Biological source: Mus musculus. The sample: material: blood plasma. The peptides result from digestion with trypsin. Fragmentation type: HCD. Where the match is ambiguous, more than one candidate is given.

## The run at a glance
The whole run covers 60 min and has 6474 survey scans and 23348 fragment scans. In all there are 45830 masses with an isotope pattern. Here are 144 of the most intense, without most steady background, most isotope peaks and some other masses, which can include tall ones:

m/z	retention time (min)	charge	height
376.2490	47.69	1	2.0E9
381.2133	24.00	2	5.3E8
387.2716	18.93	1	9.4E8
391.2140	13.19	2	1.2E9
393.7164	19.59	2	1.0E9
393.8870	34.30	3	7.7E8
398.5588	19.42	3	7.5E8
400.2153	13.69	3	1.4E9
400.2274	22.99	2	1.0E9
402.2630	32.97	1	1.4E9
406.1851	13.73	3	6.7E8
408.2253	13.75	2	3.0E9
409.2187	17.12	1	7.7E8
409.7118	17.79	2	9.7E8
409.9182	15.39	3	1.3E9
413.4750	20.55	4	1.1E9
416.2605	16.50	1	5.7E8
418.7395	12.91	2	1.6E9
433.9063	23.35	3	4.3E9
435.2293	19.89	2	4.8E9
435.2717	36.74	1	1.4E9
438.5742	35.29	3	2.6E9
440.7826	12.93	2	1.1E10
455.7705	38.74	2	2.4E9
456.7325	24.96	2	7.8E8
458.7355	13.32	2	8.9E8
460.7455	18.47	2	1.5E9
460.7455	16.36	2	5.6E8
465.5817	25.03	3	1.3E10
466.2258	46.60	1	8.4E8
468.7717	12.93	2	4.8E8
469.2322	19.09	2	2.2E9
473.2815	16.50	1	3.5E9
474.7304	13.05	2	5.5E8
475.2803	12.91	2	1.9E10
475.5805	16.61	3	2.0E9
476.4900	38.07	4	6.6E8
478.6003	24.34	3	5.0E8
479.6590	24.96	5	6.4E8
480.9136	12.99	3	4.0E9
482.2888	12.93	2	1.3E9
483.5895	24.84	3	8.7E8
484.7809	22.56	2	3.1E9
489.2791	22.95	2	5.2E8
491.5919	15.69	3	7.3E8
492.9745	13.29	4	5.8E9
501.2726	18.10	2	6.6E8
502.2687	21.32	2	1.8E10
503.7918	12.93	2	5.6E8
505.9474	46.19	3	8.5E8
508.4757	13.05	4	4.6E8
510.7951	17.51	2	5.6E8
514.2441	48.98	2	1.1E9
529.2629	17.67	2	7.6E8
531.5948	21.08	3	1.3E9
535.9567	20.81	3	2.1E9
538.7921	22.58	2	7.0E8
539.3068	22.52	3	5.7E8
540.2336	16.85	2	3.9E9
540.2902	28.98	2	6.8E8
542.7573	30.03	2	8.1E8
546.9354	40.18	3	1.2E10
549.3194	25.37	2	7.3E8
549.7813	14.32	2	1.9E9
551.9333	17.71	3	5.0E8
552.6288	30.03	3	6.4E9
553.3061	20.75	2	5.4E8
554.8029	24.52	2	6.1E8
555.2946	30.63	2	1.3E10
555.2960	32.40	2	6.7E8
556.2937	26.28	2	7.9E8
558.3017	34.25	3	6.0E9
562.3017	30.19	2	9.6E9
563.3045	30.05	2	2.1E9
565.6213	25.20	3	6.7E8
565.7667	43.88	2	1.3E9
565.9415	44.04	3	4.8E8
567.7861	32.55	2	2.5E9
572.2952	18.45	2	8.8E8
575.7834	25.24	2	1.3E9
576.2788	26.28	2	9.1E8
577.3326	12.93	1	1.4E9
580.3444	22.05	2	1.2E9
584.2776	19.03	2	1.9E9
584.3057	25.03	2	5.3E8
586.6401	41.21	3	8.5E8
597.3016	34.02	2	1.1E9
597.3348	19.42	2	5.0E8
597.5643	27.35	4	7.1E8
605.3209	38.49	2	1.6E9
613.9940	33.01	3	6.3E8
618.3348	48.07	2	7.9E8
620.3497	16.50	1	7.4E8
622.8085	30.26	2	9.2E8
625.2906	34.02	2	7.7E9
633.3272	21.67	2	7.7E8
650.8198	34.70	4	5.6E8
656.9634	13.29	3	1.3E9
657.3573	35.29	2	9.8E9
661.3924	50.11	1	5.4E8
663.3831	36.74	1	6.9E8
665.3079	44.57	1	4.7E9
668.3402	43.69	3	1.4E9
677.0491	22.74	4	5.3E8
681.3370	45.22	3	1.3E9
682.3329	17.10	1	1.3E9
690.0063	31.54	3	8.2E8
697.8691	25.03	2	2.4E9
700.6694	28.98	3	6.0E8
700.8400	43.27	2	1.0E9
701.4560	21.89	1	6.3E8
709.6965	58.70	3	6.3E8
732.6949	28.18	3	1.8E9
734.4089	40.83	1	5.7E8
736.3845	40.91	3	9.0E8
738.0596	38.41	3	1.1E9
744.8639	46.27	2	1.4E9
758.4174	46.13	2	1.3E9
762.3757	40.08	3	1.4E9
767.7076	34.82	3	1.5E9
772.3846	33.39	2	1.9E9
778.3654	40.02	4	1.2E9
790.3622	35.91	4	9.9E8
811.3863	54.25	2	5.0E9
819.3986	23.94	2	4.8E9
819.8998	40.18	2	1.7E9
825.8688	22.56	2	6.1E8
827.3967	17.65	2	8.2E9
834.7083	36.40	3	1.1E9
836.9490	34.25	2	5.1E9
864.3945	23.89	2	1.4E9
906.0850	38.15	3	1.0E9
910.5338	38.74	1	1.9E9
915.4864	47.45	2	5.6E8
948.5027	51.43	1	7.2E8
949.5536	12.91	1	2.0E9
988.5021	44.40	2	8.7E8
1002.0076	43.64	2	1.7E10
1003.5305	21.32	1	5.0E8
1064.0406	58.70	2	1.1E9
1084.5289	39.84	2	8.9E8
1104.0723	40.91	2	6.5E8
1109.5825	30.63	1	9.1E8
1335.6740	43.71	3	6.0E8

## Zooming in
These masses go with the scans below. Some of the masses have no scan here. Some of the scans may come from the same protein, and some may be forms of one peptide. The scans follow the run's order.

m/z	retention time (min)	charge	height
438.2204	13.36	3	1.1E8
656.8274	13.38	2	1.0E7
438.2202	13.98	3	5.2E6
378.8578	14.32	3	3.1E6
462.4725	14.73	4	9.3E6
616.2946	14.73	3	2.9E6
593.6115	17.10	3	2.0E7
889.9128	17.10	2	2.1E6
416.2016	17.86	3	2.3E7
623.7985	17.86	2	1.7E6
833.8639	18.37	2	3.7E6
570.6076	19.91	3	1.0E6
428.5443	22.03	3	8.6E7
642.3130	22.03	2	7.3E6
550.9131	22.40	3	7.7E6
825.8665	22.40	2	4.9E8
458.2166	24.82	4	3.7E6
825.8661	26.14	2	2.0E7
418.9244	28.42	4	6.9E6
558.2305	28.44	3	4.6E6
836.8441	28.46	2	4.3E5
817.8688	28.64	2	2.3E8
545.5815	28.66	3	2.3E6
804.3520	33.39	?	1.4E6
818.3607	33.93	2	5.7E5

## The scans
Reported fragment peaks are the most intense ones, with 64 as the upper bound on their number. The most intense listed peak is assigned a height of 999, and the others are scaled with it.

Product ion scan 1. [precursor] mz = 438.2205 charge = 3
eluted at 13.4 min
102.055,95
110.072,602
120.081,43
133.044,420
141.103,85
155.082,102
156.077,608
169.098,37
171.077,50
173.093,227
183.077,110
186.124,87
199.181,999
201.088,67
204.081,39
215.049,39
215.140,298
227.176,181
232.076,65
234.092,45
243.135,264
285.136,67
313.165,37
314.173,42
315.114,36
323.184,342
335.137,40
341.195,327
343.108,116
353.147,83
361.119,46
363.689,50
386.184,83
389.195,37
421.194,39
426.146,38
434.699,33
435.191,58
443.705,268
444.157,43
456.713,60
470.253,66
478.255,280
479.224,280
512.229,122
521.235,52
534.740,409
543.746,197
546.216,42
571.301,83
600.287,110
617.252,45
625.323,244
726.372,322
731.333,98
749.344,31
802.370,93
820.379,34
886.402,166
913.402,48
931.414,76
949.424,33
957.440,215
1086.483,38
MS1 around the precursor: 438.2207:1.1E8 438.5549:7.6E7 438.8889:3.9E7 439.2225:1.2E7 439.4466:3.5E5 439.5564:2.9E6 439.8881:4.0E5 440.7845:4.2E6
Potential peptides: {"LLEAC[Carbamidomethyl]TFHK[Carbamidomethyl]H": 0.90}
Source protein: Serotransferrin (Tf, Q921I1)
Annotated peaks:
102.055,95 "immonium E"
110.072,602 "immonium H"
120.081,43 "immonium F"
133.044,420 "immonium C(cam)"
141.103,85 "?"
155.082,102 "?"
156.077,608 "y1"
169.098,37 "?"
171.077,50 "?"
173.093,227 "internal-EA-CO"
183.077,110 "internal-EA-H2O"
186.124,87 "?"
199.181,999 "a2"
201.088,67 "internal-EA"
204.081,39 "internal-AC[Carbamidomethyl]-CO"
215.049,39 "?"
215.140,298 "internal-LE-CO"
227.176,181 "b2"
232.076,65 "internal-AC[Carbamidomethyl]"
234.092,45 "?"
243.135,264 "internal-LE"
285.136,67 "internal-FH"
313.165,37 "y4++"
314.173,42 "internal-LEA"
315.114,36 "?"
323.184,342 "y2-H2O"
335.137,40 "?"
341.195,327 "y2"
343.108,116 "internal-EAC[Carbamidomethyl]-H2O"
353.147,83 "?"
361.119,46 "internal-EAC[Carbamidomethyl]"
363.689,50 "y5++"
386.184,83 "internal-TFH"
389.195,37 "?"
421.194,39 "?"
426.146,38 "?"
434.699,33 "y6-H2O++"
435.191,58 "y6-NH3++"
443.705,268 "y6++"
444.157,43 "?"
456.713,60 "?"
470.253,66 "internal-FHK[Carbamidomethyl]"
478.255,280 "y3"
479.224,280 "y7++"
512.229,122 "?"
521.235,52 "?"
534.740,409 "y8-H2O++"
543.746,197 "y8++"
546.216,42 "internal-C[Carbamidomethyl]TFH"
571.301,83 "internal-TFHK[Carbamidomethyl]"
600.287,110 "y9++"
617.252,45 "?"
625.323,244 "y4"
726.372,322 "y5"
731.333,98 "?"
749.344,31 "?"
802.370,93 "?"
820.379,34 "?"
886.402,166 "y6"
913.402,48 "?"
931.414,76 "?"
949.424,33 "?"
957.440,215 "y7"
1086.483,38 "y8"

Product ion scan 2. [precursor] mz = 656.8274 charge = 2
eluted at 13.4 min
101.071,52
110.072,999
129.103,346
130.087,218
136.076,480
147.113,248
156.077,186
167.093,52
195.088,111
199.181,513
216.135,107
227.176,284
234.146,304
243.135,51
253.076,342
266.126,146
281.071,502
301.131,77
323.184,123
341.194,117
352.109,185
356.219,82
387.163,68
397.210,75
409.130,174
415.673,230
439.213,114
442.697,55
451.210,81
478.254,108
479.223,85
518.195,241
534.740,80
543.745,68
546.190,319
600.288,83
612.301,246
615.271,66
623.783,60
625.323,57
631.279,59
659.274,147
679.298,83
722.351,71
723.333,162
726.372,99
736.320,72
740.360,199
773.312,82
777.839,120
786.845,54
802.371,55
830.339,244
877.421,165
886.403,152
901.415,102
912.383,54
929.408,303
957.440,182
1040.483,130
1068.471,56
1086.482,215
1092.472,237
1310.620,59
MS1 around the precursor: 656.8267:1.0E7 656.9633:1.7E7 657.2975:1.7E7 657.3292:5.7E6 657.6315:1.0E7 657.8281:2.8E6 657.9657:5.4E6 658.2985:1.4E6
The same neutral mass as scan 1, at another charge and at about the same time. Shared peaks include that scan's y4, y5, y6, y7, y7++, y8, y8++ and y9++.
Potential peptides: {"LLEAC[Carbamidomethyl]TFHK[Carbamidomethyl]H": 0.70}
Source protein: Serotransferrin (Tf, Q921I1), if the peptide is right
Annotated peaks:
101.071,52 "?"
110.072,999 "immonium H"
129.103,346 "?"
130.087,218 "?"
136.076,480 "?"
147.113,248 "?"
156.077,186 "y1"
167.093,52 "?"
195.088,111 "?"
199.181,513 "a2"
216.135,107 "?"
227.176,284 "b2"
234.146,304 "?"
243.135,51 "?"
253.076,342 "?"
266.126,146 "?"
281.071,502 "?"
301.131,77 "?"
323.184,123 "y2-H2O"
341.194,117 "y2"
352.109,185 "?"
356.219,82 "b3"
387.163,68 "?"
397.210,75 "?"
409.130,174 "?"
415.673,230 "?"
439.213,114 "?"
442.697,55 "?"
451.210,81 "?"
478.254,108 "y3"
479.223,85 "y7++"
518.195,241 "?"
534.740,80 "y8-H2O++"
543.745,68 "y8++"
546.190,319 "?"
600.288,83 "y9++"
612.301,246 "?"
615.271,66 "?"
623.783,60 "?"
625.323,57 "y4"
631.279,59 "?"
659.274,147 "?"
679.298,83 "?"
722.351,71 "?"
723.333,162 "?"
726.372,99 "y5"
736.320,72 "?"
740.360,199 "?"
773.312,82 "?"
777.839,120 "?"
786.845,54 "?"
802.371,55 "?"
830.339,244 "?"
877.421,165 "?"
886.403,152 "y6"
901.415,102 "?"
912.383,54 "?"
929.408,303 "?"
957.440,182 "y7"
1040.483,130 "?"
1068.471,56 "y8-H2O"
1086.482,215 "y8"
1092.472,237 "?"
1310.620,59 "?"

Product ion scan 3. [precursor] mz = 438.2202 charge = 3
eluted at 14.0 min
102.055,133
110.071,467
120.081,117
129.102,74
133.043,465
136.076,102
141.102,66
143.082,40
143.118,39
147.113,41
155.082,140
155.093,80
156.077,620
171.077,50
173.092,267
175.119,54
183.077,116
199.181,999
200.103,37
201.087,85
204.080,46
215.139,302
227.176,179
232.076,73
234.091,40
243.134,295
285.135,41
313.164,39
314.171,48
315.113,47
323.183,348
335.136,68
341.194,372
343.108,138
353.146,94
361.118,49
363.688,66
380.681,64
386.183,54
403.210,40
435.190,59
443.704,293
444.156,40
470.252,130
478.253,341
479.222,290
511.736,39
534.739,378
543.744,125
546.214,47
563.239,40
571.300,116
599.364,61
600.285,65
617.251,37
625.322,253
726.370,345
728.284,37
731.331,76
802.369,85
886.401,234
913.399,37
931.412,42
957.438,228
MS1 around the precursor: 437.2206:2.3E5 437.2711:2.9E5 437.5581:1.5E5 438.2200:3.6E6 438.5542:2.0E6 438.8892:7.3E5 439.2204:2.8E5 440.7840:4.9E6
Same precursor as scan 1. Shared peaks include scan 1's y5, y5++, y6, y6++, y7, y7++, y8++ and y9++.
Potential peptides: {"LLEAC[Carbamidomethyl]TFHK[Carbamidomethyl]H": 0.90}
Source protein: Serotransferrin (Tf, Q921I1)
Annotated peaks:
102.055,133 "immonium E"
110.071,467 "immonium H"
120.081,117 "immonium F"
129.102,74 "?"
133.043,465 "immonium C(cam)"
136.076,102 "?"
141.102,66 "?"
143.082,40 "?"
143.118,39 "?"
147.113,41 "?"
155.082,140 "?"
155.093,80 "?"
156.077,620 "y1"
171.077,50 "?"
173.092,267 "internal-EA-CO"
175.119,54 "?"
183.077,116 "internal-EA-H2O"
199.181,999 "a2"
200.103,37 "?"
201.087,85 "internal-EA"
204.080,46 "internal-AC[Carbamidomethyl]-CO"
215.139,302 "internal-LE-CO"
227.176,179 "b2"
232.076,73 "internal-AC[Carbamidomethyl]"
234.091,40 "?"
243.134,295 "internal-LE"
285.135,41 "internal-FH"
313.164,39 "y4++"
314.171,48 "internal-LEA"
315.113,47 "?"
323.183,348 "y2-H2O"
335.136,68 "?"
341.194,372 "y2"
343.108,138 "internal-EAC[Carbamidomethyl]-H2O"
353.146,94 "?"
361.118,49 "internal-EAC[Carbamidomethyl]"
363.688,66 "y5++"
380.681,64 "?"
386.183,54 "internal-TFH"
403.210,40 "?"
435.190,59 "y6-NH3++"
443.704,293 "y6++"
444.156,40 "?"
470.252,130 "internal-FHK[Carbamidomethyl]"
478.253,341 "y3"
479.222,290 "y7++"
511.736,39 "?"
534.739,378 "y8-H2O++"
543.744,125 "y8++"
546.214,47 "internal-C[Carbamidomethyl]TFH"
563.239,40 "?"
571.300,116 "internal-TFHK[Carbamidomethyl]"
599.364,61 "?"
600.285,65 "y9++"
617.251,37 "?"
625.322,253 "y4"
726.370,345 "y5"
728.284,37 "?"
731.331,76 "?"
802.369,85 "?"
886.401,234 "y6"
913.399,37 "?"
931.412,42 "?"
957.438,228 "y7"

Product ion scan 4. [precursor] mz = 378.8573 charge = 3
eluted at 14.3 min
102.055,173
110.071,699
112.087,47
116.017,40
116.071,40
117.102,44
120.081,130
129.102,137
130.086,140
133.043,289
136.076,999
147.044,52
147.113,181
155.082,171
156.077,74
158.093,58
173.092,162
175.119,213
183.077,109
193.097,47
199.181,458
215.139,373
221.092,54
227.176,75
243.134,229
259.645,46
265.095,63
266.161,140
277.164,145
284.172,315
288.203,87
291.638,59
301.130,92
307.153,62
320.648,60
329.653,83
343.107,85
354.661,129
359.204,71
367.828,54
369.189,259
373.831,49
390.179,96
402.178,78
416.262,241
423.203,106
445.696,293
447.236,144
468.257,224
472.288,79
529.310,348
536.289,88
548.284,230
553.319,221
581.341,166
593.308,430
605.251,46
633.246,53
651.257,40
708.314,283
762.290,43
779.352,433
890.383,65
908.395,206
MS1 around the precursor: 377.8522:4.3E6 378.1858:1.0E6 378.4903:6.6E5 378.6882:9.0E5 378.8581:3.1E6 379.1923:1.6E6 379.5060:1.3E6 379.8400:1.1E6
Potential peptides: no confident match

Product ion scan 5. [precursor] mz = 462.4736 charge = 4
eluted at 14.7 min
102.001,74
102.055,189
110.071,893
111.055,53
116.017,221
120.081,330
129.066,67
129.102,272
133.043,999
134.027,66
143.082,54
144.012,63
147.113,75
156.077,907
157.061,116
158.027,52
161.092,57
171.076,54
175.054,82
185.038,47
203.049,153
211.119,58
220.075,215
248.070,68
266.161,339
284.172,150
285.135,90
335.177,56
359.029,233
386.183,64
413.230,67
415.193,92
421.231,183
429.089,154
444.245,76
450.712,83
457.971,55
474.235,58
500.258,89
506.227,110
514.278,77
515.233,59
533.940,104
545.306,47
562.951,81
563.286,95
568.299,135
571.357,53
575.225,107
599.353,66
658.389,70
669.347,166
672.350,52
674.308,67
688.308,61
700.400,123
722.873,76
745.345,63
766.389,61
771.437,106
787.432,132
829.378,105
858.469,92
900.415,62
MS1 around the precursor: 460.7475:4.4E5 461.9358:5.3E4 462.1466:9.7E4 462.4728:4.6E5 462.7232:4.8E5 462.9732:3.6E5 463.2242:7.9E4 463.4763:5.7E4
Potential peptides: {"C[Carbamidomethyl]STSRLLEAC[Carbamidomethyl]TFHKH": 0.99}
Source protein: Serotransferrin (Tf, Q921I1)
Annotated peaks:
102.001,74 "?"
102.055,189 "immonium E"
110.071,893 "immonium H"
111.055,53 "?"
116.017,221 "?"
120.081,330 "immonium F"
129.066,67 "?"
129.102,272 "?"
133.043,999 "a1"
134.027,66 "?"
143.082,54 "?"
144.012,63 "?"
147.113,75 "?"
156.077,907 "y1"
157.061,116 "?"
158.027,52 "?"
161.092,57 "?"
171.076,54 "?"
175.054,82 "?"
185.038,47 "?"
203.049,153 "?"
211.119,58 "y3++"
220.075,215 "a2"
248.070,68 "b2"
266.161,339 "y2-H2O"
284.172,150 "y2"
285.135,90 "internal-FH"
335.177,56 "y5++"
359.029,233 "?"
386.183,64 "internal-TFH"
413.230,67 "internal-FHK"
415.193,92 "y6++"
421.231,183 "y3"
429.089,154 "?"
444.245,76 "?"
450.712,83 "y7++"
457.971,55 "precursor-H2O++++"
474.235,58 "b8++"
500.258,89 "y12+++"
506.227,110 "y8-H2O++"
514.278,77 "internal-TFHK"
515.233,59 "y8++"
533.940,104 "y13+++"
545.306,47 "?"
562.951,81 "y14+++"
563.286,95 "y14+++ M+1"
568.299,135 "y4"
571.357,53 "?"
575.225,107 "b5-NH3"
599.353,66 "?"
658.389,70 "?"
669.347,166 "y5"
672.350,52 "?"
674.308,67 "?"
688.308,61 "b6-NH3"
700.400,123 "?"
722.873,76 "?"
745.345,63 "?"
766.389,61 "?"
771.437,106 "?"
787.432,132 "?"
829.378,105 "y6"
858.469,92 "?"
900.415,62 "y7"

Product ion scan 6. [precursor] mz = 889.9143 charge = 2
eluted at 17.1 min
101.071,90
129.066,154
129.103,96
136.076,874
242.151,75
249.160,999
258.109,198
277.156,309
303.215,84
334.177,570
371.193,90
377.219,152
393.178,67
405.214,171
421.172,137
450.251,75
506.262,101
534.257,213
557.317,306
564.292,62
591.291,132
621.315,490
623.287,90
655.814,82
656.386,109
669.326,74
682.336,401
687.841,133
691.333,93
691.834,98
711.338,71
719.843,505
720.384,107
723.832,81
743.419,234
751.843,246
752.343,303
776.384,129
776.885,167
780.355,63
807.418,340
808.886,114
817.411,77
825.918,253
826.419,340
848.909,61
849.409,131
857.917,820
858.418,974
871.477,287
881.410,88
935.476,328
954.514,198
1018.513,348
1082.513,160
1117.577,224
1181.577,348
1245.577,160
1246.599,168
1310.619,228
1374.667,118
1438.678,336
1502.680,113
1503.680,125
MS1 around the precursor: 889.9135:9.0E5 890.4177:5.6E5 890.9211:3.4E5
Potential peptides: {"YLGAEYM[Oxidation]QSVGNM[Oxidation]RK": 0.99}
Source protein: Serotransferrin (Tf, Q921I1)
Annotated peaks:
101.071,90 "immonium Q"
129.066,154 "?"
129.103,96 "y1-H2O"
136.076,874 "immonium Y"
242.151,75 "internal-LGA"
249.160,999 "a2"
258.109,198 "internal-GAE"
277.156,309 "b2"
303.215,84 "y2"
334.177,570 "b3"
371.193,90 "internal-LGAE"
377.219,152 "a4"
393.178,67 "?"
405.214,171 "b4"
421.172,137 "internal-GAEY"
450.251,75 "y3"
506.262,101 "a5"
534.257,213 "b5"
557.317,306 "y5-CH4SO"
564.292,62 "y4"
591.291,132 "y10-CH4SO++"
621.315,490 "y5"
623.287,90 "y10++"
655.814,82 "?"
656.386,109 "y6-CH4SO"
669.326,74 "?"
682.336,401 "?"
687.841,133 "?"
691.333,93 "?"
691.834,98 "?"
711.338,71 "?"
719.843,505 "y13-CH4SO++"
720.384,107 "y6"
723.832,81 "?"
743.419,234 "y7-CH4SO"
751.843,246 "y13++"
752.343,303 "y13++ M+1"
776.384,129 "?"
776.885,167 "?"
780.355,63 "b7-CH4SO"
807.418,340 "y7"
808.886,114 "?"
817.411,77 "?"
825.918,253 "?"
826.419,340 "?"
848.909,61 "?"
849.409,131 "?"
857.917,820 "precursor-CH4SO++"
858.418,974 "precursor-CH4SO++ M+1"
871.477,287 "y8-CH4SO"
881.410,88 "precursor-NH3++"
935.476,328 "y8"
954.514,198 "?"
1018.513,348 "y9-CH4SO"
1082.513,160 "y9"
1117.577,224 "?"
1181.577,348 "y10-CH4SO"
1245.577,160 "y10"
1246.599,168 "?"
1310.619,228 "y11-CH4SO"
1374.667,118 "?"
1438.678,336 "y13-CH4SO"
1502.680,113 "y13"
1503.680,125 "y13 M+1"

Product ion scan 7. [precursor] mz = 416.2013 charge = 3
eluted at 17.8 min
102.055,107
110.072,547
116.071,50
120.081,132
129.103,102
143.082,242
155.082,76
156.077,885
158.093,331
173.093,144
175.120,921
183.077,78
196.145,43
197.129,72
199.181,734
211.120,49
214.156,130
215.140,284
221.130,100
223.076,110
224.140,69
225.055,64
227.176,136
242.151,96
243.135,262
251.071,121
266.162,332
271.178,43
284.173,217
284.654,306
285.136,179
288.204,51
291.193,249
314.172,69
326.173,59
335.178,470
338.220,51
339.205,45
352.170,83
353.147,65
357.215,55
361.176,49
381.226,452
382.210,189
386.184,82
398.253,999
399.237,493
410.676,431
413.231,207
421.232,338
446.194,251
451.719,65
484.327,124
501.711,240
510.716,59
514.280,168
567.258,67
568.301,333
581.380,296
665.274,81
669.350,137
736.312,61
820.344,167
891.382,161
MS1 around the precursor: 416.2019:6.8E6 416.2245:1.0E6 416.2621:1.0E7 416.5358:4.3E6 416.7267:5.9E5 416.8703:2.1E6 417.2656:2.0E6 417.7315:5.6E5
Against scan 3, this peptide measures about 66.06 Da lighter. Shared peaks include scan 3's b2 and y1. Shifted by that mass, divided by the ion's charge: that scan's y6 to 820.344, y6++ to 410.676, y7 to 891.382, y7++ to 446.194, y8++ to 510.716.
Potential peptides: {"LLEAC[Trioxidation]TFHKH": 0.90}
Source protein: Serotransferrin (Tf, Q921I1)
Annotated peaks:
102.055,107 "immonium E"
110.072,547 "immonium H"
116.071,50 "?"
120.081,132 "immonium F"
129.103,102 "?"
143.082,242 "?"
155.082,76 "?"
156.077,885 "y1"
158.093,331 "?"
173.093,144 "?"
175.120,921 "?"
183.077,78 "?"
196.145,43 "?"
197.129,72 "?"
199.181,734 "a2"
211.120,49 "y3++"
214.156,130 "?"
215.140,284 "internal-LE-CO"
221.130,100 "?"
223.076,110 "?"
224.140,69 "?"
225.055,64 "?"
227.176,136 "b2"
242.151,96 "?"
243.135,262 "internal-LE"
251.071,121 "?"
266.162,332 "y2-H2O"
271.178,43 "?"
284.173,217 "y2"
284.654,306 "y4++"
285.136,179 "internal-FH"
288.204,51 "?"
291.193,249 "?"
314.172,69 "internal-LEA"
326.173,59 "y5-H2O++"
335.178,470 "y5++"
338.220,51 "?"
339.205,45 "?"
352.170,83 "?"
353.147,65 "?"
357.215,55 "?"
361.176,49 "?"
381.226,452 "?"
382.210,189 "?"
386.184,82 "internal-TFH"
398.253,999 "?"
399.237,493 "?"
410.676,431 "y6++"
413.231,207 "internal-FHK"
421.232,338 "y3"
446.194,251 "y7++"
451.719,65 "?"
484.327,124 "?"
501.711,240 "y8-H2O++"
510.716,59 "y8++"
514.280,168 "internal-TFHK"
567.258,67 "y9++"
568.301,333 "y4"
581.380,296 "?"
665.274,81 "?"
669.350,137 "y5"
736.312,61 "?"
820.344,167 "y6"
891.382,161 "y7"

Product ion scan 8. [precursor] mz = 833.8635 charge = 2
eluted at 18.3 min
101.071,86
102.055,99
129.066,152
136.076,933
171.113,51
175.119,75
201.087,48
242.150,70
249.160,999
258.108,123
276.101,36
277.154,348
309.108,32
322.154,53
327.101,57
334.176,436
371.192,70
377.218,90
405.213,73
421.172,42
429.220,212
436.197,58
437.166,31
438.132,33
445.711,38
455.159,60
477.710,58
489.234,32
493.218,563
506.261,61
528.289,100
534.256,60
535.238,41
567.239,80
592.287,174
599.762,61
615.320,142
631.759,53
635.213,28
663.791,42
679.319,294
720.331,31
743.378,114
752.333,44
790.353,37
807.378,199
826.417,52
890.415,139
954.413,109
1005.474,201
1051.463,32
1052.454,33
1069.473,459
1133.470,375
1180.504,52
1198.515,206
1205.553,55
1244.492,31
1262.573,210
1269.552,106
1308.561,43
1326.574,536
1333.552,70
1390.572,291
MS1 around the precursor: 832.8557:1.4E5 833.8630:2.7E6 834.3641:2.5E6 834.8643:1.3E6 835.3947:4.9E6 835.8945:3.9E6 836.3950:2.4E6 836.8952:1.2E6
Relative to scan 6, this peptide measures about 112.10 Da lighter. The peaks in common include scan 6's b2, b3, b4 and b5. Shifted by that mass, divided by the ion's charge: scan 6's y10 to 1133.470 (y9 here), y10++ to 567.239 (y9++ here), y13 to 1390.572 (y12 here).
Potential peptides: {"YLGAEYM[Dioxidation]QSVGNM[Oxidation]R": 0.90}
Source protein: Serotransferrin (Tf, Q921I1)
Annotated peaks:
101.071,86 "immonium Q"
102.055,99 "immonium E"
129.066,152 "internal-GA"
136.076,933 "immonium Y"
171.113,51 "internal-LG"
175.119,75 "y1"
201.087,48 "internal-AE"
242.150,70 "internal-LGA"
249.160,999 "a2"
258.108,123 "internal-GAE"
276.101,36 "?"
277.154,348 "b2"
309.108,32 "?"
322.154,53 "y2"
327.101,57 "internal-YM[Dioxidation]"
334.176,436 "b3"
371.192,70 "internal-LGAE"
377.218,90 "a4"
405.213,73 "b4"
421.172,42 "internal-GAEY"
429.220,212 "y4-CH4SO"
436.197,58 "y3"
437.166,31 "?"
438.132,33 "?"
445.711,38 "?"
455.159,60 "internal-YM[Dioxidation]Q"
477.710,58 "?"
489.234,32 "?"
493.218,563 "y4"
506.261,61 "a5"
528.289,100 "y5-CH4SO"
534.256,60 "b5"
535.238,41 "y9-CH4SO++"
567.239,80 "y9++"
592.287,174 "y5"
599.762,61 "y10-CH4SO++"
615.320,142 "y6-CH4SO"
631.759,53 "y10++"
635.213,28 "?"
663.791,42 "?"
679.319,294 "y6"
720.331,31 "y13-CH4SO++"
743.378,114 "y7-CH4SO"
752.333,44 "y13++"
790.353,37 "y7-NH3"
807.378,199 "y7"
826.417,52 "?"
890.415,139 "?"
954.413,109 "?"
1005.474,201 "?"
1051.463,32 "?"
1052.454,33 "?"
1069.473,459 "y9-CH4SO"
1133.470,375 "y9"
1180.504,52 "?"
1198.515,206 "y10-CH4SO"
1205.553,55 "?"
1244.492,31 "y10-H2O"
1262.573,210 "?"
1269.552,106 "y11-CH4SO"
1308.561,43 "?"
1326.574,536 "y12-CH4SO"
1333.552,70 "y11"
1390.572,291 "y12"

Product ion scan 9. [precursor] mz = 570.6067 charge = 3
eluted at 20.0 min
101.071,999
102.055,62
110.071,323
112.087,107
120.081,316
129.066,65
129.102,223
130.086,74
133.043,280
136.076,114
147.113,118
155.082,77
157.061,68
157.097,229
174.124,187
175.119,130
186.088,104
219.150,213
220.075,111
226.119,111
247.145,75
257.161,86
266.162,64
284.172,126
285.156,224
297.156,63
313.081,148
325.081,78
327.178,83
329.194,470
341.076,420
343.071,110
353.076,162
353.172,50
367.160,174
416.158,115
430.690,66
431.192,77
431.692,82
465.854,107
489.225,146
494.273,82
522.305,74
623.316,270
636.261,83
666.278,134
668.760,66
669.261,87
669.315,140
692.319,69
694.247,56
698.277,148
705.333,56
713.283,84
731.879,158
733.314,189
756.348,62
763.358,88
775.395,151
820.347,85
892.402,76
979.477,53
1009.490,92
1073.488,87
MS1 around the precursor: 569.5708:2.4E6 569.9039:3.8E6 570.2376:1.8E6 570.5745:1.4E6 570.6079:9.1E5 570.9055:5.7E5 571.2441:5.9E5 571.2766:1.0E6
Against scan 5, the neutral mass is about 137.07 Da lighter. Shifted by that mass: that scan's y3 to 284.172 (y2 here), y6 to 692.319 (y5 here), y7 to 763.358 (y6 here).
Potential peptides: {"C[Carbamidomethyl]STSRLLEAC[Carbamidomethyl]TFHK": 0.99}
Source protein: Serotransferrin (Tf, Q921I1)
Annotated peaks:
101.071,999 "?"
102.055,62 "immonium E"
110.071,323 "immonium H"
112.087,107 "immonium R-NH3"
120.081,316 "immonium F"
129.066,65 "?"
129.102,223 "y1-H2O"
130.086,74 "y1-NH3"
133.043,280 "a1"
136.076,114 "?"
147.113,118 "y1"
155.082,77 "?"
157.061,68 "?"
157.097,229 "?"
174.124,187 "?"
175.119,130 "?"
186.088,104 "?"
219.150,213 "?"
220.075,111 "a2"
226.119,111 "?"
247.145,75 "?"
257.161,86 "?"
266.162,64 "y2-H2O"
284.172,126 "y2"
285.156,224 "?"
297.156,63 "?"
313.081,148 "?"
325.081,78 "?"
327.178,83 "?"
329.194,470 "?"
341.076,420 "?"
343.071,110 "?"
353.076,162 "?"
353.172,50 "b6++"
367.160,174 "?"
416.158,115 "?"
430.690,66 "?"
431.192,77 "?"
431.692,82 "?"
465.854,107 "?"
489.225,146 "?"
494.273,82 "?"
522.305,74 "?"
623.316,270 "?"
636.261,83 "?"
666.278,134 "?"
668.760,66 "?"
669.261,87 "?"
669.315,140 "?"
692.319,69 "y5"
694.247,56 "?"
698.277,148 "?"
705.333,56 "b6"
713.283,84 "?"
731.879,158 "y12++"
733.314,189 "?"
756.348,62 "?"
763.358,88 "y6"
775.395,151 "y13++"
820.347,85 "?"
892.402,76 "y7"
979.477,53 "?"
1009.490,92 "?"
1073.488,87 "?"

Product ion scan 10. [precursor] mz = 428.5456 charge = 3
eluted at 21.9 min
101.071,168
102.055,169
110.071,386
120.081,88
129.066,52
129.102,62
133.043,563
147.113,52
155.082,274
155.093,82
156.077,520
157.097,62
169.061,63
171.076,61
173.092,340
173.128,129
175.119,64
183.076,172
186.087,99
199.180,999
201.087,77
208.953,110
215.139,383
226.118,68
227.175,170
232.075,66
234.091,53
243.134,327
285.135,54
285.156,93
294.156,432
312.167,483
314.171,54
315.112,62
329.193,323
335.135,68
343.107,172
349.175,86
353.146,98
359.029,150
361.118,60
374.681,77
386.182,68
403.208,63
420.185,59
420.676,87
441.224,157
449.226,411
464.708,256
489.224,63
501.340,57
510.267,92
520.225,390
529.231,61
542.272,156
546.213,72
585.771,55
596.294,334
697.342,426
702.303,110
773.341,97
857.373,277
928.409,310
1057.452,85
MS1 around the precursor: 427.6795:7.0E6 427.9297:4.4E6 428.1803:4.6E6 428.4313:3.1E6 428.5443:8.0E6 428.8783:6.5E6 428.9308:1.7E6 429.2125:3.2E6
Compared with scan 3, this peptide measures about 29.02 Da lighter. Recurring here: that scan's b2 and y1. Moved by the same mass, divided by the ion's charge: scan 3's y2 to 312.167, y3 to 449.226, y4 to 596.294, y5 to 697.342, y5++ to 349.175.
Potential peptides: {"LLEAC[Carbamidomethyl]TFHK[Formyl]H": 0.90}
Source protein: Serotransferrin (Tf, Q921I1)
Annotated peaks:
101.071,168 "?"
102.055,169 "immonium E"
110.071,386 "immonium H"
120.081,88 "immonium F"
129.066,52 "?"
129.102,62 "?"
133.043,563 "immonium C(cam)"
147.113,52 "?"
155.082,274 "?"
155.093,82 "?"
156.077,520 "y1"
157.097,62 "?"
169.061,63 "?"
171.076,61 "?"
173.092,340 "internal-EA-CO"
173.128,129 "?"
175.119,64 "?"
183.076,172 "internal-EA-H2O"
186.087,99 "?"
199.180,999 "a2"
201.087,77 "internal-EA"
208.953,110 "?"
215.139,383 "internal-LE-CO"
226.118,68 "?"
227.175,170 "b2"
232.075,66 "internal-AC[Carbamidomethyl]"
234.091,53 "?"
243.134,327 "internal-LE"
285.135,54 "internal-FH"
285.156,93 "?"
294.156,432 "y2-H2O"
312.167,483 "y2"
314.171,54 "internal-LEA"
315.112,62 "?"
329.193,323 "?"
335.135,68 "?"
343.107,172 "internal-EAC[Carbamidomethyl]-H2O"
349.175,86 "y5++"
353.146,98 "?"
359.029,150 "?"
361.118,60 "internal-EAC[Carbamidomethyl]"
374.681,77 "?"
386.182,68 "internal-TFH"
403.208,63 "?"
420.185,59 "y6-H2O++"
420.676,87 "y6-NH3++"
441.224,157 "internal-FHK[Formyl]"
449.226,411 "y3"
464.708,256 "y7++"
489.224,63 "?"
501.340,57 "?"
510.267,92 "?"
520.225,390 "y8-H2O++"
529.231,61 "y8++"
542.272,156 "internal-TFHK[Formyl]"
546.213,72 "internal-C[Carbamidomethyl]TFH"
585.771,55 "y9++"
596.294,334 "y4"
697.342,426 "y5"
702.303,110 "?"
773.341,97 "?"
857.373,277 "y6"
928.409,310 "y7"
1057.452,85 "y8"

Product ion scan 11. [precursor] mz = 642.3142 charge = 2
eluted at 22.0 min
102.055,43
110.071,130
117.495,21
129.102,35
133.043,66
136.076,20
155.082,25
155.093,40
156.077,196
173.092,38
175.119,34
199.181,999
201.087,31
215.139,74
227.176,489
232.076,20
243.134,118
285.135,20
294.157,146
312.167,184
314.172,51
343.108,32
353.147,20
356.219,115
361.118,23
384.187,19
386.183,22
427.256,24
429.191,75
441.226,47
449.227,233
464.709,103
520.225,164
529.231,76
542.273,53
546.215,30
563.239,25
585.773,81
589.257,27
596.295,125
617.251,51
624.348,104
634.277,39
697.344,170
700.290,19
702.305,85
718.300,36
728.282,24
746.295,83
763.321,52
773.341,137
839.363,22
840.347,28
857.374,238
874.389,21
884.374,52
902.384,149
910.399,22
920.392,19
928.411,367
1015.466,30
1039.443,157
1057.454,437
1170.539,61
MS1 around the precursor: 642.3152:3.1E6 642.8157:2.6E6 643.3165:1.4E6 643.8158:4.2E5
Same neutral mass as scan 10, at another charge and at about the same time. Shared peaks include scan 10's y4, y5, y6, y7, y7++, y8, y8++ and y9++.
Potential peptides: {"LLEAC[Carbamidomethyl]TFHK[Formyl]H": 0.90}
Source protein: Serotransferrin (Tf, Q921I1)
Annotated peaks:
102.055,43 "immonium E"
110.071,130 "immonium H"
117.495,21 "?"
129.102,35 "?"
133.043,66 "immonium C(cam)"
136.076,20 "?"
155.082,25 "?"
155.093,40 "?"
156.077,196 "y1"
173.092,38 "internal-EA-CO"
175.119,34 "?"
199.181,999 "a2"
201.087,31 "internal-EA"
215.139,74 "internal-LE-CO"
227.176,489 "b2"
232.076,20 "internal-AC[Carbamidomethyl]"
243.134,118 "internal-LE"
285.135,20 "internal-FH"
294.157,146 "y2-H2O"
312.167,184 "y2"
314.172,51 "internal-LEA"
343.108,32 "internal-EAC[Carbamidomethyl]-H2O"
353.147,20 "?"
356.219,115 "b3"
361.118,23 "internal-EAC[Carbamidomethyl]"
384.187,19 "?"
386.183,22 "internal-TFH"
427.256,24 "b4"
429.191,75 "y6++"
441.226,47 "internal-FHK[Formyl]"
449.227,233 "y3"
464.709,103 "y7++"
520.225,164 "y8-H2O++"
529.231,76 "y8++"
542.273,53 "internal-TFHK[Formyl]"
546.215,30 "internal-C[Carbamidomethyl]TFH"
563.239,25 "?"
585.773,81 "y9++"
589.257,27 "?"
596.295,125 "y4"
617.251,51 "?"
624.348,104 "?"
634.277,39 "?"
697.344,170 "y5"
700.290,19 "?"
702.305,85 "?"
718.300,36 "?"
728.282,24 "?"
746.295,83 "?"
763.321,52 "?"
773.341,137 "?"
839.363,22 "y6-H2O"
840.347,28 "y6-NH3"
857.374,238 "y6"
874.389,21 "?"
884.374,52 "?"
902.384,149 "?"
910.399,22 "y7-H2O"
920.392,19 "?"
928.411,367 "y7"
1015.466,30 "?"
1039.443,157 "y8-H2O"
1057.454,437 "y8"
1170.539,61 "y9"

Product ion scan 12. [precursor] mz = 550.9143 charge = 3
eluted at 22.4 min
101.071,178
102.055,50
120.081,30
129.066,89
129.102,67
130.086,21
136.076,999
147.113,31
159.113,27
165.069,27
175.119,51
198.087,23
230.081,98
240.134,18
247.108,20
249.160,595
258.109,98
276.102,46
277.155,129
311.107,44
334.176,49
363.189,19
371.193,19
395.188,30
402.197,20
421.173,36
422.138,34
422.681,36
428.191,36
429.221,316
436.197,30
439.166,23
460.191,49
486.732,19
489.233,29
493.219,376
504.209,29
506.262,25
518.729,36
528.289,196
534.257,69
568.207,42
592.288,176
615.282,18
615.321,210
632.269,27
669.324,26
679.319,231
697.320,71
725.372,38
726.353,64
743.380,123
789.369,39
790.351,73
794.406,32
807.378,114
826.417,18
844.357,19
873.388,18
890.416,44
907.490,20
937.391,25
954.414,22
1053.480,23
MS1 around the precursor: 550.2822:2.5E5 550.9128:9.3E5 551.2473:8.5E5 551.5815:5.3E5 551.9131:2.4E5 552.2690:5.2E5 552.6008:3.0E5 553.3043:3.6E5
Compared with scan 8, the neutral mass is about 15.99 Da lighter. Recurring here: scan 8's b3, b5, y1, y3, y4, y5, y6 and y7.
Potential peptides: {"YLGAEYM[Oxidation]QSVGNM[Oxidation]R": 0.99}
Source protein: Serotransferrin (Tf, Q921I1)
Annotated peaks:
101.071,178 "immonium Q"
102.055,50 "immonium E"
120.081,30 "?"
129.066,89 "internal-GA"
129.102,67 "?"
130.086,21 "?"
136.076,999 "immonium Y"
147.113,31 "?"
159.113,27 "?"
165.069,27 "?"
175.119,51 "y1"
198.087,23 "?"
230.081,98 "?"
240.134,18 "?"
247.108,20 "?"
249.160,595 "a2"
258.109,98 "internal-GAE"
276.102,46 "internal-M[Oxidation]Q"
277.155,129 "b2"
311.107,44 "internal-YM[Oxidation]"
334.176,49 "b3"
363.189,19 "?"
371.193,19 "internal-LGAE"
395.188,30 "y7-H2O++"
402.197,20 "?"
421.173,36 "internal-GAEY"
422.138,34 "?"
422.681,36 "?"
428.191,36 "?"
429.221,316 "y4-CH4SO"
436.197,30 "y3"
439.166,23 "internal-YM[Oxidation]Q"
460.191,49 "?"
486.732,19 "?"
489.233,29 "?"
493.219,376 "y4"
504.209,29 "?"
506.262,25 "a5"
518.729,36 "?"
528.289,196 "y5-CH4SO"
534.257,69 "b5"
568.207,42 "internal-EYM[Oxidation]Q"
592.288,176 "y5"
615.282,18 "?"
615.321,210 "y6-CH4SO"
632.269,27 "?"
669.324,26 "a6"
679.319,231 "y6"
697.320,71 "b6"
725.372,38 "?"
726.353,64 "?"
743.380,123 "y7-CH4SO"
789.369,39 "y7-H2O"
790.351,73 "y7-NH3"
794.406,32 "?"
807.378,114 "y7"
826.417,18 "?"
844.357,19 "b7"
873.388,18 "?"
890.416,44 "y8-CH4SO"
907.490,20 "?"
937.391,25 "y8-NH3"
954.414,22 "y8"
1053.480,23 "y9-CH4SO"

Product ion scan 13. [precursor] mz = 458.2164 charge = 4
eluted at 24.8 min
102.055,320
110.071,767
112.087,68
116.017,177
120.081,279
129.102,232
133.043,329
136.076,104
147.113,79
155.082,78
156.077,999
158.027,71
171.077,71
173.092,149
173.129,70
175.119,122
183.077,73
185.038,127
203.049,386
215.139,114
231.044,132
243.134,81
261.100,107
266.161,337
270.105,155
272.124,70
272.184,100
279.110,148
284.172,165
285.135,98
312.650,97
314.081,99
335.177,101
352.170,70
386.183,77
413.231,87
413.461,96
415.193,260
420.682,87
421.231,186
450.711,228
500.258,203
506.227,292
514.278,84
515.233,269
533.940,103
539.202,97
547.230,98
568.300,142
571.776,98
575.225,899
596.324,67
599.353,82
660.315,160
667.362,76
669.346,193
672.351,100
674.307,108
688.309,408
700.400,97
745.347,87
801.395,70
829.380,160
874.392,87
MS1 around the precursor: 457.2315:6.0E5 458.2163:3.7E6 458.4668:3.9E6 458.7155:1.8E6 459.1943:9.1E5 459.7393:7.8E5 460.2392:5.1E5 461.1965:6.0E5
Against scan 5, this peptide measures about 17.03 Da lighter. Shared peaks include that scan's y5, y5++, y6, y6++, y7++, y8++, y12+++ and y13+++. Moved by the same mass: scan 5's b2 to 231.044.
Potential peptides: {"C[Pyro-carbamidomethyl]STSRLLEAC[Carbamidomethyl]TFHKH": 0.75}
Source protein: Serotransferrin (Tf, Q921I1), if the peptide is right
Annotated peaks:
102.055,320 "immonium E"
110.071,767 "immonium H"
112.087,68 "immonium R-NH3"
116.017,177 "a1"
120.081,279 "immonium F"
129.102,232 "?"
133.043,329 "immonium C(cam)"
136.076,104 "?"
147.113,79 "?"
155.082,78 "?"
156.077,999 "y1"
158.027,71 "?"
171.077,71 "?"
173.092,149 "?"
173.129,70 "?"
175.119,122 "?"
183.077,73 "?"
185.038,127 "?"
203.049,386 "a2"
215.139,114 "internal-LE-CO"
231.044,132 "b2"
243.134,81 "internal-LE"
261.100,107 "?"
266.161,337 "y2-H2O"
270.105,155 "?"
272.124,70 "?"
272.184,100 "?"
279.110,148 "b5-H2O++"
284.172,165 "y2"
285.135,98 "internal-FH"
312.650,97 "?"
314.081,99 "b3-H2O"
335.177,101 "y5++"
352.170,70 "?"
386.183,77 "internal-TFH"
413.231,87 "internal-FHK"
413.461,96 "?"
415.193,260 "y6++"
420.682,87 "?"
421.231,186 "y3"
450.711,228 "y7++"
500.258,203 "y12+++"
506.227,292 "y8-H2O++"
514.278,84 "internal-TFHK"
515.233,269 "y8++"
533.940,103 "y13+++"
539.202,97 "?"
547.230,98 "a5"
568.300,142 "y4"
571.776,98 "y9++"
575.225,899 "b5"
596.324,67 "?"
599.353,82 "?"
660.315,160 "a6"
667.362,76 "?"
669.346,193 "y5"
672.351,100 "?"
674.307,108 "?"
688.309,408 "b6"
700.400,97 "?"
745.347,87 "?"
801.395,70 "b7"
829.380,160 "y6"
874.392,87 "?"

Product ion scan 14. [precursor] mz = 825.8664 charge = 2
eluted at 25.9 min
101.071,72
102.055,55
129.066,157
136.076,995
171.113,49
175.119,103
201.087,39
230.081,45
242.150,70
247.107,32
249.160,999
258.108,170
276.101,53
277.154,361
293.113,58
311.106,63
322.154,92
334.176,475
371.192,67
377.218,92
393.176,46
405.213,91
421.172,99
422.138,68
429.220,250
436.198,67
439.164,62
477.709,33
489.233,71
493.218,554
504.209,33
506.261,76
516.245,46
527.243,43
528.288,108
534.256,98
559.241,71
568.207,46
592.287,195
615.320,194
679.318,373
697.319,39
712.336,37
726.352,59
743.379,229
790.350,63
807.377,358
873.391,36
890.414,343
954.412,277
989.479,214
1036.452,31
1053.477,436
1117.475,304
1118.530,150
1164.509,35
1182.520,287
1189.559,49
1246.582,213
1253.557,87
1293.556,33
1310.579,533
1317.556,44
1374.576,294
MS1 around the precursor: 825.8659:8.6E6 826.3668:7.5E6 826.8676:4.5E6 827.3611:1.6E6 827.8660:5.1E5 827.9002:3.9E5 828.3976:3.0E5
The same neutral mass as scan 12, in a different charge state, but 4 min later. Shared peaks include scan 12's b6, y1, y3, y4, y5, y6, y7 and y8.
Potential peptides: {"YLGAEYM[Oxidation]QSVGNM[Oxidation]R": 0.99}
Source protein: Serotransferrin (Tf, Q921I1)
Annotated peaks:
101.071,72 "immonium Q"
102.055,55 "immonium E"
129.066,157 "internal-GA"
136.076,995 "immonium Y"
171.113,49 "internal-LG"
175.119,103 "y1"
201.087,39 "internal-AE"
230.081,45 "?"
242.150,70 "internal-LGA"
247.107,32 "?"
249.160,999 "a2"
258.108,170 "internal-GAE"
276.101,53 "internal-M[Oxidation]Q"
277.154,361 "b2"
293.113,58 "internal-EY"
311.106,63 "internal-YM[Oxidation]"
322.154,92 "y2"
334.176,475 "b3"
371.192,67 "internal-LGAE"
377.218,92 "a4"
393.176,46 "?"
405.213,91 "b4"
421.172,99 "internal-GAEY"
422.138,68 "?"
429.220,250 "y4-CH4SO"
436.198,67 "y3"
439.164,62 "internal-YM[Oxidation]Q"
477.709,33 "y8++"
489.233,71 "?"
493.218,554 "y4"
504.209,33 "?"
506.261,76 "a5"
516.245,46 "b5-H2O"
527.243,43 "y9-CH4SO++"
528.288,108 "y5-CH4SO"
534.256,98 "b5"
559.241,71 "y9++"
568.207,46 "internal-EYM[Oxidation]Q"
592.287,195 "y5"
615.320,194 "y6-CH4SO"
679.318,373 "y6"
697.319,39 "b6"
712.336,37 "?"
726.352,59 "?"
743.379,229 "y7-CH4SO"
790.350,63 "y7-NH3"
807.377,358 "y7"
873.391,36 "?"
890.414,343 "y8-CH4SO"
954.412,277 "y8"
989.479,214 "?"
1036.452,31 "?"
1053.477,436 "y9-CH4SO"
1117.475,304 "y9"
1118.530,150 "?"
1164.509,35 "?"
1182.520,287 "y10-CH4SO"
1189.559,49 "?"
1246.582,213 "?"
1253.557,87 "y11-CH4SO"
1293.556,33 "?"
1310.579,533 "y12-CH4SO"
1317.556,44 "y11"
1374.576,294 "y12"

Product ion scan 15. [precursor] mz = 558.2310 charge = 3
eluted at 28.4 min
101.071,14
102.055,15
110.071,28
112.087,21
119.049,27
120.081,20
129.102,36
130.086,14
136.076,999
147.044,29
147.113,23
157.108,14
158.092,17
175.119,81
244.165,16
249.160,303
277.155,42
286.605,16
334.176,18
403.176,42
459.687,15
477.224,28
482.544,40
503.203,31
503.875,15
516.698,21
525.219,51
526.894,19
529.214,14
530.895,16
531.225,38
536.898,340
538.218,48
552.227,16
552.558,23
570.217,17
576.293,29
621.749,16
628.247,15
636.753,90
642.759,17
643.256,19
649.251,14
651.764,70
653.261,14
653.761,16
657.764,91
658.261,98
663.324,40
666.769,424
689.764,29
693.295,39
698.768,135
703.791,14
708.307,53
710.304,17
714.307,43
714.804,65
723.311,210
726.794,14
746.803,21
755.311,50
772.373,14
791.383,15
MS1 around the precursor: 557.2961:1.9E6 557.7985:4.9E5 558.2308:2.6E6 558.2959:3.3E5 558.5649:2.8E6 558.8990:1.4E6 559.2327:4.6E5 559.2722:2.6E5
Against scan 12, the neutral mass is about 21.95 Da heavier. Shared peaks include scan 12's b2, b3 and y1.
Potential peptides: {"YLGAEYM[Oxidation]QSVGNMR and a calcium ion in place of two protons (+37.947 Da), position not fixed by the fragments": 0.90}
Source protein: Serotransferrin (Tf, Q921I1)
Annotated peaks:
101.071,14 "immonium Q"
102.055,15 "?"
110.071,28 "?"
112.087,21 "immonium R-NH3"
119.049,27 "?"
120.081,20 "?"
129.102,36 "?"
130.086,14 "?"
136.076,999 "immonium Y"
147.044,29 "?"
147.113,23 "?"
157.108,14 "y1-H2O"
158.092,17 "y1-NH3"
175.119,81 "y1"
244.165,16 "?"
249.160,303 "a2"
277.155,42 "b2"
286.605,16 "?"
334.176,18 "b3"
403.176,42 "y3-NH3"
459.687,15 "?"
477.224,28 "y4"
482.544,40 "?"
503.203,31 "?"
503.875,15 "y13+++"
516.698,21 "?"
525.219,51 "?"
526.894,19 "?"
529.214,14 "?"
530.895,16 "?"
531.225,38 "?"
536.898,340 "precursor-CH4SO+++"
538.218,48 "?"
552.227,16 "precursor-H2O+++"
552.558,23 "precursor-NH3+++"
570.217,17 "?"
576.293,29 "y5"
621.749,16 "?"
628.247,15 "?"
636.753,90 "?"
642.759,17 "?"
643.256,19 "?"
649.251,14 "?"
651.764,70 "?"
653.261,14 "?"
653.761,16 "?"
657.764,91 "?"
658.261,98 "?"
663.324,40 "y6"
666.769,424 "y12-CH4SO++"
689.764,29 "y12-H2O++"
693.295,39 "?"
698.768,135 "y12++"
703.791,14 "?"
708.307,53 "?"
710.304,17 "?"
714.307,43 "?"
714.804,65 "?"
723.311,210 "y13-CH4SO++"
726.794,14 "?"
746.803,21 "y13-NH3++"
755.311,50 "y13++"
772.373,14 "?"
791.383,15 "y7"

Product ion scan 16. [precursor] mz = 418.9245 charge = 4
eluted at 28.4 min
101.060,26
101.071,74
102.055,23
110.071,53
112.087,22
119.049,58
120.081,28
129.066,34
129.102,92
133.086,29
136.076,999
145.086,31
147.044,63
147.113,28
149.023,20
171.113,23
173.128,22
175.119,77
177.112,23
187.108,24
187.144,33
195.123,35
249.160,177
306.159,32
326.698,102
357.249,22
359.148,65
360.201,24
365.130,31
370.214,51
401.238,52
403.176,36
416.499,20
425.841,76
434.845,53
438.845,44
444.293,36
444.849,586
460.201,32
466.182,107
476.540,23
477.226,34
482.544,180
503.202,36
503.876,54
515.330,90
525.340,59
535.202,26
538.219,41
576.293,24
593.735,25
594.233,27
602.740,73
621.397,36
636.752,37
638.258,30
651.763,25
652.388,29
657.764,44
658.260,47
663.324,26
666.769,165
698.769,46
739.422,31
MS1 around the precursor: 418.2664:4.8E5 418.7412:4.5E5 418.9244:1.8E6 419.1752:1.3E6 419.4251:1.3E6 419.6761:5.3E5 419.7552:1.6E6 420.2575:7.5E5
Potential peptides: {"YLGAEYM[Oxidation]QSVGNMR + a calcium ion in place of two protons (+37.947 Da) (site open)": 0.40}
Source protein: Serotransferrin (Tf, Q921I1), if the peptide is right
Annotated peaks:
101.060,26 "?"
101.071,74 "immonium Q"
102.055,23 "?"
110.071,53 "?"
112.087,22 "immonium R-NH3"
119.049,58 "?"
120.081,28 "?"
129.066,34 "?"
129.102,92 "?"
133.086,29 "?"
136.076,999 "immonium Y"
145.086,31 "?"
147.044,63 "?"
147.113,28 "?"
149.023,20 "?"
171.113,23 "?"
173.128,22 "?"
175.119,77 "y1"
177.112,23 "?"
187.108,24 "?"
187.144,33 "?"
195.123,35 "?"
249.160,177 "a2"
306.159,32 "y2"
326.698,102 "?"
357.249,22 "?"
359.148,65 "?"
360.201,24 "?"
365.130,31 "?"
370.214,51 "?"
401.238,52 "?"
403.176,36 "y3-NH3"
416.499,20 "?"
425.841,76 "?"
434.845,53 "?"
438.845,44 "?"
444.293,36 "?"
444.849,586 "?"
460.201,32 "y4-NH3"
466.182,107 "?"
476.540,23 "?"
477.226,34 "y4"
482.544,180 "?"
503.202,36 "?"
503.876,54 "?"
515.330,90 "?"
525.340,59 "?"
535.202,26 "?"
538.219,41 "?"
576.293,24 "y5"
593.735,25 "?"
594.233,27 "?"
602.740,73 "?"
621.397,36 "?"
636.752,37 "?"
638.258,30 "?"
651.763,25 "?"
652.388,29 "?"
657.764,44 "?"
658.260,47 "?"
663.324,26 "y6"
666.769,165 "y12-CH4SO++"
698.769,46 "y12++"
739.422,31 "?"

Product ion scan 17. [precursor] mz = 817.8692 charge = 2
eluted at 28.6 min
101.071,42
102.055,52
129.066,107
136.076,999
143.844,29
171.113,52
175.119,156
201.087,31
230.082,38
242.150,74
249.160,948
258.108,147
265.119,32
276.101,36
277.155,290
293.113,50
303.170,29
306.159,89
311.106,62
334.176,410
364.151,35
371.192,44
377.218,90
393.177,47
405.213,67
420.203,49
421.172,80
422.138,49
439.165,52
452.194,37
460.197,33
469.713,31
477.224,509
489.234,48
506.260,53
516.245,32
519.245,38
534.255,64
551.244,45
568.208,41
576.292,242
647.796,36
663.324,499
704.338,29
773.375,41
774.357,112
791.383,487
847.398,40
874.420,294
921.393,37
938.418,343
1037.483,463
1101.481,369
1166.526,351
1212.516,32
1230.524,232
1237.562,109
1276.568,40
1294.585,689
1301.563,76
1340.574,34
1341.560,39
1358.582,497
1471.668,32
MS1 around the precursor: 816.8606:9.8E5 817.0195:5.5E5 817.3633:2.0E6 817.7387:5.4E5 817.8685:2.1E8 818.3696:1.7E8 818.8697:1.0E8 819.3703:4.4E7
Against scan 14, this peptide measures about 15.99 Da lighter. Recurring here: scan 14's b2, b3, b4, b5 and y1. Moved by the same mass: that scan's y2 to 306.159, y3 to 420.203, y4 to 477.224, y5 to 576.292, y6 to 663.324.
Potential peptides: {"YLGAEYM[Oxidation]QSVGNMR": 0.99}
Source protein: Serotransferrin (Tf, Q921I1)
Annotated peaks:
101.071,42 "immonium Q"
102.055,52 "immonium E"
129.066,107 "internal-GA"
136.076,999 "immonium Y"
143.844,29 "?"
171.113,52 "internal-LG"
175.119,156 "y1"
201.087,31 "internal-AE"
230.082,38 "?"
242.150,74 "internal-LGA"
249.160,948 "a2"
258.108,147 "internal-GAE"
265.119,32 "internal-EY-CO"
276.101,36 "internal-M[Oxidation]Q"
277.155,290 "b2"
293.113,50 "internal-EY"
303.170,29 "?"
306.159,89 "y2"
311.106,62 "internal-YM[Oxidation]"
334.176,410 "b3"
364.151,35 "internal-AEY"
371.192,44 "internal-LGAE"
377.218,90 "a4"
393.177,47 "?"
405.213,67 "b4"
420.203,49 "y3"
421.172,80 "internal-GAEY"
422.138,49 "?"
439.165,52 "internal-YM[Oxidation]Q"
452.194,37 "?"
460.197,33 "y4-NH3"
469.713,31 "y8++"
477.224,509 "y4"
489.234,48 "?"
506.260,53 "a5"
516.245,32 "b5-H2O"
519.245,38 "y9-CH4SO++"
534.255,64 "b5"
551.244,45 "y9++"
568.208,41 "internal-EYM[Oxidation]Q"
576.292,242 "y5"
647.796,36 "?"
663.324,499 "y6"
704.338,29 "?"
773.375,41 "y7-H2O"
774.357,112 "y7-NH3"
791.383,487 "y7"
847.398,40 "?"
874.420,294 "y8-CH4SO"
921.393,37 "y8-NH3"
938.418,343 "y8"
1037.483,463 "y9-CH4SO"
1101.481,369 "y9"
1166.526,351 "y10-CH4SO"
1212.516,32 "y10-H2O"
1230.524,232 "y10"
1237.562,109 "y11-CH4SO"
1276.568,40 "?"
1294.585,689 "y12-CH4SO"
1301.563,76 "y11"
1340.574,34 "y12-H2O"
1341.560,39 "y12-NH3"
1358.582,497 "y12"
1471.668,32 "y13"

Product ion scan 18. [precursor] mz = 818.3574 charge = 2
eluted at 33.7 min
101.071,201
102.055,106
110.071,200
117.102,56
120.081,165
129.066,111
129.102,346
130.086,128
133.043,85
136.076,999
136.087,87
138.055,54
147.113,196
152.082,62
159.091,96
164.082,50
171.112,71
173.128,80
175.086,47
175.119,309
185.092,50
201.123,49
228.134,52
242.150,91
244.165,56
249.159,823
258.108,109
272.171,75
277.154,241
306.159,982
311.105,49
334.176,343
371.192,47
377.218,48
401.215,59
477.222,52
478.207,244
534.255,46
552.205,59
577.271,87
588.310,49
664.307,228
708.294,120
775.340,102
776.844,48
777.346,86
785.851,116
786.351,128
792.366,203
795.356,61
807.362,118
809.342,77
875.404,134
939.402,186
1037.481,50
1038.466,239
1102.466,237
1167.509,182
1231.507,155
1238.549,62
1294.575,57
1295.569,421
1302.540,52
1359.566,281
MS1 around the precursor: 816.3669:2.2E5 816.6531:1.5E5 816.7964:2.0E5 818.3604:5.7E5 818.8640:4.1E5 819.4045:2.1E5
Compared with scan 17, the neutral mass is about 0.98 Da heavier. Recurring here: scan 17's b2, b3, b5, y1 and y2. Moved by the same mass: scan 17's y4 to 478.207, y5 to 577.271, y6 to 664.307, y7 to 792.366, y8 to 939.402.
Potential peptides: {"YLGAEYM[Oxidation]QSVGN[Deamidated]MR": 0.99}
Source protein: Serotransferrin (Tf, Q921I1)
Annotated peaks:
101.071,201 "immonium Q"
102.055,106 "immonium E"
110.071,200 "?"
117.102,56 "?"
120.081,165 "?"
129.066,111 "internal-GA"
129.102,346 "?"
130.086,128 "?"
133.043,85 "?"
136.076,999 "immonium Y"
136.087,87 "?"
138.055,54 "?"
147.113,196 "?"
152.082,62 "?"
159.091,96 "?"
164.082,50 "?"
171.112,71 "internal-LG"
173.128,80 "?"
175.086,47 "?"
175.119,309 "y1"
185.092,50 "?"
201.123,49 "?"
228.134,52 "?"
242.150,91 "internal-LGA"
244.165,56 "?"
249.159,823 "a2"
258.108,109 "internal-GAE"
272.171,75 "?"
277.154,241 "b2"
306.159,982 "y2"
311.105,49 "internal-YM[Oxidation]"
334.176,343 "b3"
371.192,47 "internal-LGAE"
377.218,48 "?"
401.215,59 "?"
477.222,52 "?"
478.207,244 "y4"
534.255,46 "b5"
552.205,59 "?"
577.271,87 "y5"
588.310,49 "?"
664.307,228 "y6"
708.294,120 "?"
775.340,102 "y7-NH3"
776.844,48 "?"
777.346,86 "?"
785.851,116 "?"
786.351,128 "?"
792.366,203 "y7"
795.356,61 "?"
807.362,118 "?"
809.342,77 "?"
875.404,134 "y8-CH4SO"
939.402,186 "y8"
1037.481,50 "?"
1038.466,239 "y9-CH4SO"
1102.466,237 "y9"
1167.509,182 "y10-CH4SO"
1231.507,155 "y10"
1238.549,62 "y11-CH4SO"
1294.575,57 "?"
1295.569,421 "y12-CH4SO"
1302.540,52 "y11"
1359.566,281 "y12"

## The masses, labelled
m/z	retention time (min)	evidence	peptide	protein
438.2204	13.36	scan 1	LLEAC[Carbamidomethyl]TFHK[Carbamidomethyl]H	Tf
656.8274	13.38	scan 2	LLEAC[Carbamidomethyl]TFHK[Carbamidomethyl]H (uncertain)	Tf, if the peptide is right
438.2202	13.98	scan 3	LLEAC[Carbamidomethyl]TFHK[Carbamidomethyl]H	Tf
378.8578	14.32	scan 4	unknown	-
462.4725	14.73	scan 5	C[Carbamidomethyl]STSRLLEAC[Carbamidomethyl]TFHKH	Tf
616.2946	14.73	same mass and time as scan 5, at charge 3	C[Carbamidomethyl]STSRLLEAC[Carbamidomethyl]TFHKH	Tf
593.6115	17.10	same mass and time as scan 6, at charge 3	YLGAEYM[Oxidation]QSVGNM[Oxidation]RK	Tf
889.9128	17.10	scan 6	YLGAEYM[Oxidation]QSVGNM[Oxidation]RK	Tf
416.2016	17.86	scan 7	LLEAC[Trioxidation]TFHKH	Tf
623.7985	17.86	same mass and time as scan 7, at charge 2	LLEAC[Trioxidation]TFHKH	Tf
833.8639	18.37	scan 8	YLGAEYM[Dioxidation]QSVGNM[Oxidation]R	Tf
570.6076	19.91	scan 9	C[Carbamidomethyl]STSRLLEAC[Carbamidomethyl]TFHK	Tf
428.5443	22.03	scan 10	LLEAC[Carbamidomethyl]TFHK[Formyl]H	Tf
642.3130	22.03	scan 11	LLEAC[Carbamidomethyl]TFHK[Formyl]H	Tf
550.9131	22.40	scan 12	YLGAEYM[Oxidation]QSVGNM[Oxidation]R	Tf
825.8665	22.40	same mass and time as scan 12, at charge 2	YLGAEYM[Oxidation]QSVGNM[Oxidation]R	Tf
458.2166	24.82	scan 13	C[Pyro-carbamidomethyl]STSRLLEAC[Carbamidomethyl]TFHKH (uncertain)	Tf, if the peptide is right
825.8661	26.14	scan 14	YLGAEYM[Oxidation]QSVGNM[Oxidation]R	Tf
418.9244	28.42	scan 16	YLGAEYM[Oxidation]QSVGNMR and a calcium ion in place of two protons (+37.947 Da), position not fixed by the fragments (only a guess)	Tf, if the peptide is right
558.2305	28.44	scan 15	YLGAEYM[Oxidation]QSVGNMR with a calcium ion in place of two protons (+37.947 Da); the site is not settled	Tf
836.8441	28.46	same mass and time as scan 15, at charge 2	YLGAEYM[Oxidation]QSVGNMR plus a calcium ion in place of two protons (+37.947 Da), site not determined	Tf
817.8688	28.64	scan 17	YLGAEYM[Oxidation]QSVGNMR	Tf
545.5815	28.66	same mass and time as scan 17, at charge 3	YLGAEYM[Oxidation]QSVGNMR	Tf
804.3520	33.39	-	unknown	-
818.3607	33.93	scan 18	YLGAEYM[Oxidation]QSVGN[Deamidated]MR	Tf

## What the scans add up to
- Scans 1, 3, 5, 6, 7, 8, 9, 10, 11, 12, 14, 15, 17 and 18: 5 peptides of Serotransferrin (Tf, Q921I1). These scans cover residues 668-697 of its 697 residues. Scans 2, 13 and 16 may belong here too.